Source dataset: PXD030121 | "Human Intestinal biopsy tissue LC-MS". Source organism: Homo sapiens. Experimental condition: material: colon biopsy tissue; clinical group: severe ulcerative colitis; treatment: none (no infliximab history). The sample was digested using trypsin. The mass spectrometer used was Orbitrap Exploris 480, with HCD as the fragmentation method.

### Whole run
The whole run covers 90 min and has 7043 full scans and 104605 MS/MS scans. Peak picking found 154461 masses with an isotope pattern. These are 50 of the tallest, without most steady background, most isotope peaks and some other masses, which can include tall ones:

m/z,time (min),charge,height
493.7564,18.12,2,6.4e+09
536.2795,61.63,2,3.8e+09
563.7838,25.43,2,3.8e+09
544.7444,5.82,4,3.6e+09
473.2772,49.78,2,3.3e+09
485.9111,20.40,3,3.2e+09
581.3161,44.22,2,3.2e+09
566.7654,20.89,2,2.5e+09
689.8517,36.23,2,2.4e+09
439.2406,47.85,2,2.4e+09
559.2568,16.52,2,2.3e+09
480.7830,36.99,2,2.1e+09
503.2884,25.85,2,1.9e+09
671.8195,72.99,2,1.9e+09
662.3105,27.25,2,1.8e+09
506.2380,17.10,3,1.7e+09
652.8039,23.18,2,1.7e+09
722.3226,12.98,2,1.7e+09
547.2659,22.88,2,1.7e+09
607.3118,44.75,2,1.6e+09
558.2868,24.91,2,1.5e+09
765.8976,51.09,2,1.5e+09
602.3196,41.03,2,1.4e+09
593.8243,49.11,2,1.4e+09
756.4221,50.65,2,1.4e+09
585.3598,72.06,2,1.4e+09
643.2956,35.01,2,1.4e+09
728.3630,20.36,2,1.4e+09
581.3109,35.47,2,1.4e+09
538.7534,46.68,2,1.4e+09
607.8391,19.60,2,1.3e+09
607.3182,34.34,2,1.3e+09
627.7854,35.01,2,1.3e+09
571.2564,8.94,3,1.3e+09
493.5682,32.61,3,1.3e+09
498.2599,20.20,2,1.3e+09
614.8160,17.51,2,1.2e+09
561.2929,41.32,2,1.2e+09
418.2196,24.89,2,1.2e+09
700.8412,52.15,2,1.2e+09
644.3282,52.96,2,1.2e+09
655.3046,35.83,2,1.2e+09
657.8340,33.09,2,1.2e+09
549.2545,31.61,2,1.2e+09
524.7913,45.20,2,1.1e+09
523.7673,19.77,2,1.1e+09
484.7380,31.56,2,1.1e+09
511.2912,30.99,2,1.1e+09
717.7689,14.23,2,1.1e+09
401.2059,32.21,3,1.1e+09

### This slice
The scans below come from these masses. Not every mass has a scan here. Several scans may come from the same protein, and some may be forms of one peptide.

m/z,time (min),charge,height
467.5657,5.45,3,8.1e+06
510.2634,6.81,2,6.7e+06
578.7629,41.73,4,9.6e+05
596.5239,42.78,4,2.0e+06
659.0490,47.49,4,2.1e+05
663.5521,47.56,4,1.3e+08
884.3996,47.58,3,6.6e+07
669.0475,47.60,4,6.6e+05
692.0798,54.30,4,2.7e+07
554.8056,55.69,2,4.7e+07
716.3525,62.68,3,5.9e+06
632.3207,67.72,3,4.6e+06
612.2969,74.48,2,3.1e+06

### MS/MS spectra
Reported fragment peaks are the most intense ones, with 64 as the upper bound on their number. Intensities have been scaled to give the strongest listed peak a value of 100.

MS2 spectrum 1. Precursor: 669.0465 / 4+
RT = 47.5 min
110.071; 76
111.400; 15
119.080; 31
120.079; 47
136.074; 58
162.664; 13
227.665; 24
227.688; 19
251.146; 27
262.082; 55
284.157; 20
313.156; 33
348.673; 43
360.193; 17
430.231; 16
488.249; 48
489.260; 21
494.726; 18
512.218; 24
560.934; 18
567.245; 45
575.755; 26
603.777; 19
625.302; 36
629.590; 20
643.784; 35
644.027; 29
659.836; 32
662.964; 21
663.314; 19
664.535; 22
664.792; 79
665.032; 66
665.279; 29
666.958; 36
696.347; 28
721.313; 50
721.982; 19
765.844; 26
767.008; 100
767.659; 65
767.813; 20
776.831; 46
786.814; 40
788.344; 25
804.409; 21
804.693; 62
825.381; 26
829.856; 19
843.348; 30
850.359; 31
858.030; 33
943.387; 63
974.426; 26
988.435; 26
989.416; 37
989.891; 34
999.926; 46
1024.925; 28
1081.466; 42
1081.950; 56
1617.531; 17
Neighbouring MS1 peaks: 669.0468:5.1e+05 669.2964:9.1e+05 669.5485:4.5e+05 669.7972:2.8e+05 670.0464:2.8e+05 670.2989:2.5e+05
Candidates:
  TC[Carbamidomethyl]LHYLGEFGEDQIYEAHQQGR plus a sodium ion in place of a proton (+21.982 Da), site not determined, probability 0.90
Fragment matches: 360.193 = y3 | 488.249 = y4 | 625.302 = y5 | 313.156 = y5^2 | 696.347 = y6 | 348.673 = y6^2 | 825.381 = y7 | 988.435 = y8 | 494.726 = y8^2 | 776.831 = y13^2 | 850.359 = y14^2 | 567.245 = y14^3 | 943.387 = y16^2 | 999.926 = y17^2 | 666.958 = y17^3 | 1081.466 = y18^2 | 721.313 = y18^3 | 767.008 = y19^3 | 804.693 = y20^3 | 858.030 = y21^3 | 262.082 = b2 | 512.218 = b4 | 974.426 = b8 | 665.279 = b11^2 | 786.814 = b13^2 | 843.348 = b14^2 | 989.416 = b16^2 | 1024.925 = b17^2 | 664.535 = precursor-H2O^4 | 664.792 = precursor-NH3^4 | 251.146 = LH internal | 110.071 = imm. H | 120.079 = imm. F | 136.074 = imm. Y

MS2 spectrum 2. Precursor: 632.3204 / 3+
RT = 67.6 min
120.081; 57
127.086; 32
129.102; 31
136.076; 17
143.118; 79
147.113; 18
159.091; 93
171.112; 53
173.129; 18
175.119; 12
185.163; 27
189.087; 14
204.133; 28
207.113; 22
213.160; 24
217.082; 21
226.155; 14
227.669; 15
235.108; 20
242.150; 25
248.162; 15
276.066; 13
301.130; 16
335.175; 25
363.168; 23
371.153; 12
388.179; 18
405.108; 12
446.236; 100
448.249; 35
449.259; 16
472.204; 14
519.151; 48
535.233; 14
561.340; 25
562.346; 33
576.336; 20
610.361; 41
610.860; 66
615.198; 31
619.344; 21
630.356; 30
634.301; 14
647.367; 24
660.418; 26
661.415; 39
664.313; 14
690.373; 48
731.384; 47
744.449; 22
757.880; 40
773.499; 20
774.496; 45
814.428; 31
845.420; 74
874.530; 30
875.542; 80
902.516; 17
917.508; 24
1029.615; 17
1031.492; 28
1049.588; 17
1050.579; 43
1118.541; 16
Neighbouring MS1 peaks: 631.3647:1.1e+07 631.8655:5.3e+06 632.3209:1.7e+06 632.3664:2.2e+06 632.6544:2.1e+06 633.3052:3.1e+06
Candidates:
  AVAYQMWQNLAK[Carbamyl]AETK, probability 0.75
  other, probability 0.25
Fragment matches: 147.113 = y1 | 248.162 = y2 | 619.344 = y5 | 690.373 = y6 | 917.508 = y8 | 171.112 = b2 | 242.150 = b3 | 664.313 = b6 | 129.102 = y1-H2O | 143.118 = a2 | 363.168 = AYQ internal | 136.076 = imm. Y | 159.091 = imm. W

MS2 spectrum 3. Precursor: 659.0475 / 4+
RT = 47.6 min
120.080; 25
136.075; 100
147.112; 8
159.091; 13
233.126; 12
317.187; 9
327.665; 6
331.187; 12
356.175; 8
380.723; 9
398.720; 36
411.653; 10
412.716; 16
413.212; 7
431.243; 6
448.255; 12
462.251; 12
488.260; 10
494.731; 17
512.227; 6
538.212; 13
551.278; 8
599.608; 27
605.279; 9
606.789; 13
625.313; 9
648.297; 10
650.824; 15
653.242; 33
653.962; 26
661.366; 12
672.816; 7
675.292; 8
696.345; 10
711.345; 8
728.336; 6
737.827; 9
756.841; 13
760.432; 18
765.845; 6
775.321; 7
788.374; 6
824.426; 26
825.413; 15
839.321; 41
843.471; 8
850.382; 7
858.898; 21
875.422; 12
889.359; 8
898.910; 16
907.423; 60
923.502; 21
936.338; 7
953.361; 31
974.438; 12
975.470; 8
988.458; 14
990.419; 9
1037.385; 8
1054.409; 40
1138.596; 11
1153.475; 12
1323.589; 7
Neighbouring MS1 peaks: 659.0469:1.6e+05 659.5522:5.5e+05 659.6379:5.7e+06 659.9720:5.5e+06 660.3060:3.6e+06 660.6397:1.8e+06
Relative to scan 1, this peptide measures about 40.00 Da lighter. The peaks in common include scan 1's b4, b8, y4, y5, y6, y8 and y8^2. Moved by the same mass, divided by the ion's charge: that scan's y13^2 to 756.841.
Candidates:
  TC[Carbamidomethyl]LHYLGEFGE[Dehydrated]DQIYEAHQQGR, probability 0.80
  TC[Carbamidomethyl]LHYLGEFGED[Dehydrated]QIYEAHQQGR, probability 0.10
These differ only in where the modification sits.
Fragment matches under the best match: 488.260 = y4 | 625.313 = y5 | 696.345 = y6 | 988.458 = y8 | 494.731 = y8^2 | 551.278 = y9^2 | 672.816 = y11^2 | 728.336 = y12^2 | 756.841 = y13^2 | 512.227 = b4 | 675.292 = b5 | 788.374 = b6 | 974.438 = b8 | 606.789 = y10-NH3^2 | 120.080 = imm. F | 136.075 = imm. Y

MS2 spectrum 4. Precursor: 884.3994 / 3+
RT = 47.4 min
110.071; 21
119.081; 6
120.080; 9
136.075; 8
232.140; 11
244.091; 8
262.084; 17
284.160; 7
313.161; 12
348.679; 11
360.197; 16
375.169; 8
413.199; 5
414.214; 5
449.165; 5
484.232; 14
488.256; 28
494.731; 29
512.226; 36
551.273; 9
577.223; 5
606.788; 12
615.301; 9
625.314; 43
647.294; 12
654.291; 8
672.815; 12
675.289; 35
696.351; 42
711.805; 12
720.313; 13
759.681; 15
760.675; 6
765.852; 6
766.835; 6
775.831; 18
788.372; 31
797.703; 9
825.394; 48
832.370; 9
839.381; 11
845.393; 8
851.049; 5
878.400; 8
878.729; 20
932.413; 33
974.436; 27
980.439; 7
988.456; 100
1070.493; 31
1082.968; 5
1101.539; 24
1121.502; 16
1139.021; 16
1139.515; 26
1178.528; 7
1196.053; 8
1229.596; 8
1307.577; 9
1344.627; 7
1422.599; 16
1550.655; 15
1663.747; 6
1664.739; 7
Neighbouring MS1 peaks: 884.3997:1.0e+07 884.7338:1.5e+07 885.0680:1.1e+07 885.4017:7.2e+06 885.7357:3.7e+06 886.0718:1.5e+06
Against scan 1, the neutral mass is about 21.98 Da lighter. Recurring here: scan 1's y4, y5, y5^2, y6, y6^2, y7, y8 and y8^2. Moved by the same mass, divided by the ion's charge: scan 1's b11^2 to 654.291, b13^2 to 775.831, b14^2 to 832.370, y13^2 to 765.852, y14^2 to 839.381.
Candidates:
  TC[Carbamidomethyl]LHYLGEFGEDQIYEAHQQGR, probability 0.99
Fragment matches: 232.140 = y2 | 360.197 = y3 | 488.256 = y4 | 625.314 = y5 | 313.161 = y5^2 | 696.351 = y6 | 348.679 = y6^2 | 825.394 = y7 | 413.199 = y7^2 | 988.456 = y8 | 494.731 = y8^2 | 1101.539 = y9 | 551.273 = y9^2 | 1229.596 = y10 | 615.301 = y10^2 | 1344.627 = y11 | 672.815 = y11^2 | 765.852 = y13^2 | 839.381 = y14^2 | 932.413 = y16^2 | 1070.493 = y18^2 | 1139.021 = y19^2 | 759.681 = y19^3 | 262.084 = b2 | 375.169 = b3 | 512.226 = b4 | 675.289 = b5 | 788.372 = b6 | 845.393 = b7 | 974.436 = b8 | 1121.502 = b9 | 1178.528 = b10 | 1307.577 = b11 | 654.291 = b11^2 | 1422.599 = b12 | 711.805 = b12^2 | 1550.655 = b13 | 775.831 = b13^2 | 1663.747 = b14 | 832.370 = b14^2 | 606.788 = y10-NH3^2 | 980.439 = y17-NH3^2 | 484.232 = a4 | 647.294 = a5 | 878.400 = precursor-H2O^3 | 878.729 = precursor-NH3^3 | 244.091 = DQ internal | 414.214 = LHY internal | 449.165 = FGED internal | 110.071 = imm. H | 120.080 = imm. F | 136.075 = imm. Y | 1139.515 = y19^2 iso1 | 1664.739 = b14 iso1

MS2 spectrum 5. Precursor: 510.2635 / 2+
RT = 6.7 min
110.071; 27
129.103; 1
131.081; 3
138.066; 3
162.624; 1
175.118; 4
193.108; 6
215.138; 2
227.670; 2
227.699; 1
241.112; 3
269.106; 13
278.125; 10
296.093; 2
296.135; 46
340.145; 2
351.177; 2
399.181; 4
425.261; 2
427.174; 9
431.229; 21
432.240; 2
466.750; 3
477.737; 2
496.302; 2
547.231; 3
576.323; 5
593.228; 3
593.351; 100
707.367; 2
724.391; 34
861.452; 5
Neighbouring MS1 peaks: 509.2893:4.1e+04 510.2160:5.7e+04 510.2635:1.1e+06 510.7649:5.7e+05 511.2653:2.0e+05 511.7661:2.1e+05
Candidates:
  SAHMPAHLR, probability 0.99
Fragment matches: 175.118 = y1 | 425.261 = y3 | 496.302 = y4 | 593.351 = y5 | 724.391 = y6 | 861.452 = y7 | 431.229 = y7^2 | 466.750 = y8^2 | 296.135 = b3 | 427.174 = b4 | 576.323 = y5-NH3 | 707.367 = y6-NH3 | 278.125 = b3-H2O | 131.081 = a2 | 399.181 = a4 | 241.112 = HM-CO internal | 269.106 = HM internal | 340.145 = AHM internal | 110.071 = imm. H

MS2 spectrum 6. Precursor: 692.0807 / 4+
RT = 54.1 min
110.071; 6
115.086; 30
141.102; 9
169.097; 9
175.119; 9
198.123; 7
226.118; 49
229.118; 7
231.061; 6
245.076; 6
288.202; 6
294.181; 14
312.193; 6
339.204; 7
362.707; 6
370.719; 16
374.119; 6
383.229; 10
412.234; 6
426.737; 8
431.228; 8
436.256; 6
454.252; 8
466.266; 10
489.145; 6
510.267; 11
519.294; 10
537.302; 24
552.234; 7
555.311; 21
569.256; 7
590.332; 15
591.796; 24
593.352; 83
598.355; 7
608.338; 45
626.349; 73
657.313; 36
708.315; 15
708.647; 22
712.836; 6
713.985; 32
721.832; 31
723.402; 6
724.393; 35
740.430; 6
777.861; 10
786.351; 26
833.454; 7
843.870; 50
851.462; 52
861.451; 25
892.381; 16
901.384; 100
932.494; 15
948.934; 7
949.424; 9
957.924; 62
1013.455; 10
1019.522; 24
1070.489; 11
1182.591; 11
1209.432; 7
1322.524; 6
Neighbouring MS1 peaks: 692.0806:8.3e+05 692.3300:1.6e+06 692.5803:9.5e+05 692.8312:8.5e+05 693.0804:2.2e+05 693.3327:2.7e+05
Relative to scan 5, this peptide measures about 1745.78 Da heavier. The peaks in common include that scan's y1, y5, y6, y7 and y7^2.
Candidates:
  APLTATAPQLDDEEMYSAHMPAHLR, probability 0.98
Fragment matches: 175.119 = y1 | 288.202 = y2 | 593.352 = y5 | 724.393 = y6 | 861.451 = y7 | 431.228 = y7^2 | 932.494 = y8 | 1019.522 = y9 | 510.267 = y9^2 | 1182.591 = y10 | 591.796 = y10^2 | 657.313 = y11^2 | 721.832 = y12^2 | 786.351 = y13^2 | 843.870 = y14^2 | 901.384 = y15^2 | 957.924 = y16^2 | 1070.489 = y18^2 | 713.985 = y18^3 | 169.097 = b2 | 383.229 = b4 | 555.311 = b6 | 626.349 = b7 | 723.402 = b8 | 851.462 = b9 | 712.836 = y12-H2O^2 | 892.381 = y15-H2O^2 | 948.934 = y16-H2O^2 | 949.424 = y16-NH3^2 | 1013.455 = y17-NH3^2 | 436.256 = b5-H2O | 537.302 = b6-H2O | 608.338 = b7-H2O | 833.454 = b9-H2O | 141.102 = a2 | 598.355 = a7 | 198.123 = PQ-CO internal | 226.118 = PQ internal | 229.118 = LD internal | 231.061 = DD internal | 245.076 = DE internal | 294.181 = PLT-H2O internal | 312.193 = PLT internal | 339.204 = PQL internal | 374.119 = DEE internal | 489.145 = DDEE internal | 569.256 = PQLDD internal | 110.071 = imm. H

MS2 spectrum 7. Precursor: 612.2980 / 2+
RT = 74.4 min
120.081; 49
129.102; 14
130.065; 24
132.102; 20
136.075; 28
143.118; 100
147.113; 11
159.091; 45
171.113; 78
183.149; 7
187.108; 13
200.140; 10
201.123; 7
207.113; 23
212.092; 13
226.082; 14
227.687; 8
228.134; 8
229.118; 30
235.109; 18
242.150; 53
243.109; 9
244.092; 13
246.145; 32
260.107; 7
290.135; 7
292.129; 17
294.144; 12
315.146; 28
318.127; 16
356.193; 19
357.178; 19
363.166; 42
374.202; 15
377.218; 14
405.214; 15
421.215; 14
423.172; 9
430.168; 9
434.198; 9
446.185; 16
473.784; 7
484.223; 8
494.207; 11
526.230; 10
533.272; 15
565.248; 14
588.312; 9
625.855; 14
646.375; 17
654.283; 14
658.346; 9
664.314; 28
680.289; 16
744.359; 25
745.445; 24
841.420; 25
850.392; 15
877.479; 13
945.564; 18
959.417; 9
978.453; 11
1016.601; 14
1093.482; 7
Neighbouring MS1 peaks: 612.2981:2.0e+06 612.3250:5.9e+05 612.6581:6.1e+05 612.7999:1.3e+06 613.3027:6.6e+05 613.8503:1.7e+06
Candidates:
  AVAYQMWQNL, probability 0.99
Fragment matches: 132.102 = y1 | 246.145 = y2 | 374.202 = y3 | 171.113 = b2 | 242.150 = b3 | 405.214 = b4 | 533.272 = b5 | 664.314 = b6 | 850.392 = b7 | 978.453 = b8 | 228.134 = y2-H2O | 229.118 = y2-NH3 | 356.193 = y3-H2O | 357.178 = y3-NH3 | 143.118 = a2 | 377.218 = a4 | 207.113 = AY-CO internal | 235.109 = AY internal | 243.109 = QN internal | 260.107 = QM internal | 290.135 = MW-CO internal | 292.129 = YQ internal | 315.146 = WQ internal | 318.127 = MW internal | 363.166 = AYQ internal | 423.172 = YQM internal | 446.185 = QMW internal | 494.207 = AYQM internal | 136.075 = imm. Y | 159.091 = imm. W

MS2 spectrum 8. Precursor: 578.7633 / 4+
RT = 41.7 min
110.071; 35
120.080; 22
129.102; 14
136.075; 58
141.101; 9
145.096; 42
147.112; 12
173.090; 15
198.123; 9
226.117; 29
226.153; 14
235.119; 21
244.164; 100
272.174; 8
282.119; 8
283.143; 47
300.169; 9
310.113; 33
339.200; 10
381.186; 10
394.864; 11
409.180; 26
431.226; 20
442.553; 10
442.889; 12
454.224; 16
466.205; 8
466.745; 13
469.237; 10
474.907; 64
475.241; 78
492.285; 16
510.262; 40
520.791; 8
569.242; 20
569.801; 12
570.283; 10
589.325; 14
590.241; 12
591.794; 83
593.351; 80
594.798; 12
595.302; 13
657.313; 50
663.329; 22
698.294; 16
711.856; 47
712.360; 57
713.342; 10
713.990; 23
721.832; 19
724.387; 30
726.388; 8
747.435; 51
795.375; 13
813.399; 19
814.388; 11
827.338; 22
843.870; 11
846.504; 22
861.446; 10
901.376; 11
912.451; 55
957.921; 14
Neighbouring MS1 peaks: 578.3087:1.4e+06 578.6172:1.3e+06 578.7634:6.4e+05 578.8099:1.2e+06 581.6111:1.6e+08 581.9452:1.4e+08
Against scan 6, this peptide measures about 453.27 Da lighter. Recurring here: that scan's y9^2, y10^2, y11^2, y12^2, y14^2, y15^2, y16^2 and y18^3.
Candidates:
  TAPQLDDEEMYSAHMPAHLR, probability 0.99
Fragment matches: 593.351 = y5 | 724.387 = y6 | 861.446 = y7 | 431.226 = y7^2 | 466.745 = y8^2 | 510.262 = y9^2 | 591.794 = y10^2 | 394.864 = y10^3 | 657.313 = y11^2 | 721.832 = y12^2 | 843.870 = y14^2 | 901.376 = y15^2 | 957.921 = y16^2 | 713.990 = y18^3 | 173.090 = b2 | 145.096 = a2 | 339.200 = PQL internal | 454.224 = PQLD internal | 698.294 = PQLDDE internal | 110.071 = imm. H | 136.075 = imm. Y

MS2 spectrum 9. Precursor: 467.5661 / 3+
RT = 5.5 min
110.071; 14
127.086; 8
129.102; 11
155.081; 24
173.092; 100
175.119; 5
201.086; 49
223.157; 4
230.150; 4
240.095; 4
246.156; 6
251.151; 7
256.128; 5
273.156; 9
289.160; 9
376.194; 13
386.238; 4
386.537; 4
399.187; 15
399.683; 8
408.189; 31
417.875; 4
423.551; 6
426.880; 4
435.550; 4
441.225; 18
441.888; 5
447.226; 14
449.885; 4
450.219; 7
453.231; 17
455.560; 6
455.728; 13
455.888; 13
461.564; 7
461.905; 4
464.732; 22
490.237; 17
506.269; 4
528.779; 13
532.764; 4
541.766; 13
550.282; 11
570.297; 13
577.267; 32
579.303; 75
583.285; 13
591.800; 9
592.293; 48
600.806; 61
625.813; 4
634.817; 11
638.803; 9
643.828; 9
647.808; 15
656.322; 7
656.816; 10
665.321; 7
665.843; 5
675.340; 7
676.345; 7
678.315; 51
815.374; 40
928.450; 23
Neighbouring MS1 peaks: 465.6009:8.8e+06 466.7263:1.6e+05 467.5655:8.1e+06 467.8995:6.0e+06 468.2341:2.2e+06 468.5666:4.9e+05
Candidates:
  AETK[Carbamyl]LHTSNSGGR, probability 0.85
  other, probability 0.15
Fragment matches: 175.119 = y1 | 289.160 = y3 | 376.194 = y4 | 490.237 = y5 | 577.267 = y6 | 678.315 = y7 | 815.374 = y8 | 408.189 = y8^2 | 928.450 = y9 | 464.732 = y9^2 | 550.282 = y10^2 | 600.806 = y11^2 | 665.321 = y12^2 | 201.086 = b2 | 399.187 = y8-H2O^2 | 455.728 = y9-H2O^2 | 541.766 = y10-NH3^2 | 591.800 = y11-H2O^2 | 592.293 = y11-NH3^2 | 656.322 = y12-H2O^2 | 656.816 = y12-NH3^2 | 447.226 = b8-H2O^2 | 173.092 = a2 | 461.564 = precursor-H2O^3 | 223.157 = LH-CO internal | 251.151 = LH internal | 273.156 = TK[Carbamyl] internal | 386.238 = TK[Carbamyl]L internal | 110.071 = imm. H

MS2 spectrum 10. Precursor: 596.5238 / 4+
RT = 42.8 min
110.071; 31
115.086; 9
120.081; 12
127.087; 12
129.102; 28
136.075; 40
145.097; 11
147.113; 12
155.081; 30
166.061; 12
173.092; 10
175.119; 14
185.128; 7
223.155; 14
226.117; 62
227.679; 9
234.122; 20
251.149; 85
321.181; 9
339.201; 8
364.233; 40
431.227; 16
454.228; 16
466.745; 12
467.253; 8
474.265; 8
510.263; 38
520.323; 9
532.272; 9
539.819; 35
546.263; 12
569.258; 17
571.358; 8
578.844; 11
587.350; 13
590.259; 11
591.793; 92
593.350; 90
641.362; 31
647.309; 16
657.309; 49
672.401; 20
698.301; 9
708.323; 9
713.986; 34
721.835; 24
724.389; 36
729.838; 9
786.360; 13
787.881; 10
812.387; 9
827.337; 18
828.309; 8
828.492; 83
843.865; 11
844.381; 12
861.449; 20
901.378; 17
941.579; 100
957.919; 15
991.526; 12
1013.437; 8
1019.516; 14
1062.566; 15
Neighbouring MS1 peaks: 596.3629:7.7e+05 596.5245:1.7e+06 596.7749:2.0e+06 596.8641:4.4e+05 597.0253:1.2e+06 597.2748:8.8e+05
Against scan 8, the neutral mass is about 71.04 Da heavier. Recurring here: scan 8's y9^2, y10^2, y11^2, y12^2, y14^2, y15^2, y16^2 and y18^3.
Candidates:
  ATAPQLDDEEMYSAHMPAHLR, probability 0.99
Fragment matches: 175.119 = y1 | 593.350 = y5 | 724.389 = y6 | 861.449 = y7 | 431.227 = y7^2 | 466.745 = y8^2 | 1019.516 = y9 | 510.263 = y9^2 | 591.793 = y10^2 | 657.309 = y11^2 | 721.835 = y12^2 | 786.360 = y13^2 | 843.865 = y14^2 | 901.378 = y15^2 | 957.919 = y16^2 | 713.986 = y18^3 | 173.092 = b2 | 812.387 = b8 | 1013.437 = y17-NH3^2 | 155.081 = b2-H2O | 226.117 = b3-H2O | 145.097 = a2 | 223.155 = HL-CO internal | 251.149 = HL internal | 339.201 = PQL internal | 454.228 = PQLD internal | 569.258 = PQLDD internal | 698.301 = PQLDDE internal | 110.071 = imm. H | 136.075 = imm. Y

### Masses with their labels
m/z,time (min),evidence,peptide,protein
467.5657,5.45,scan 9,AETK[Carbamyl]LHTSNSGGR,MZB1
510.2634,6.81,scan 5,SAHMPAHLR,MZB1
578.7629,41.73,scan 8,TAPQLDDEEMYSAHMPAHLR,MZB1
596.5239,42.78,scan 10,ATAPQLDDEEMYSAHMPAHLR,MZB1
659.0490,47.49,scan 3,TC[Carbamidomethyl]LHYLGEFGE[Dehydrated]DQIYEAHQQGR (site uncertain),MZB1
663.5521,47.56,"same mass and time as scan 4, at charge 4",TC[Carbamidomethyl]LHYLGEFGEDQIYEAHQQGR,MZB1
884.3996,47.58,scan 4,TC[Carbamidomethyl]LHYLGEFGEDQIYEAHQQGR,MZB1
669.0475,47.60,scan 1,TC[Carbamidomethyl]LHYLGEFGEDQIYEAHQQGR with a sodium ion in place of a proton (+21.982 Da); the site is not settled,MZB1
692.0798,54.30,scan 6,APLTATAPQLDDEEMYSAHMPAHLR,MZB1
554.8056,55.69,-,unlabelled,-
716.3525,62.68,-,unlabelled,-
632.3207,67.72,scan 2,AVAYQMWQNLAK[Carbamyl]AETK (uncertain),"MZB1, if the peptide is right"
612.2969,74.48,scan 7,AVAYQMWQNL,MZB1

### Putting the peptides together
- Scans 1, 3, 4, 5, 6, 7, 8, 9 and 10: 7 peptides of Marginal zone B- and B1-cell-specific protein (MZB1, Q8WU39). These scans cover residues 25-49, 55-64, 67-79 and 142-163 of its 189 residues. Scan 2 may belong here too.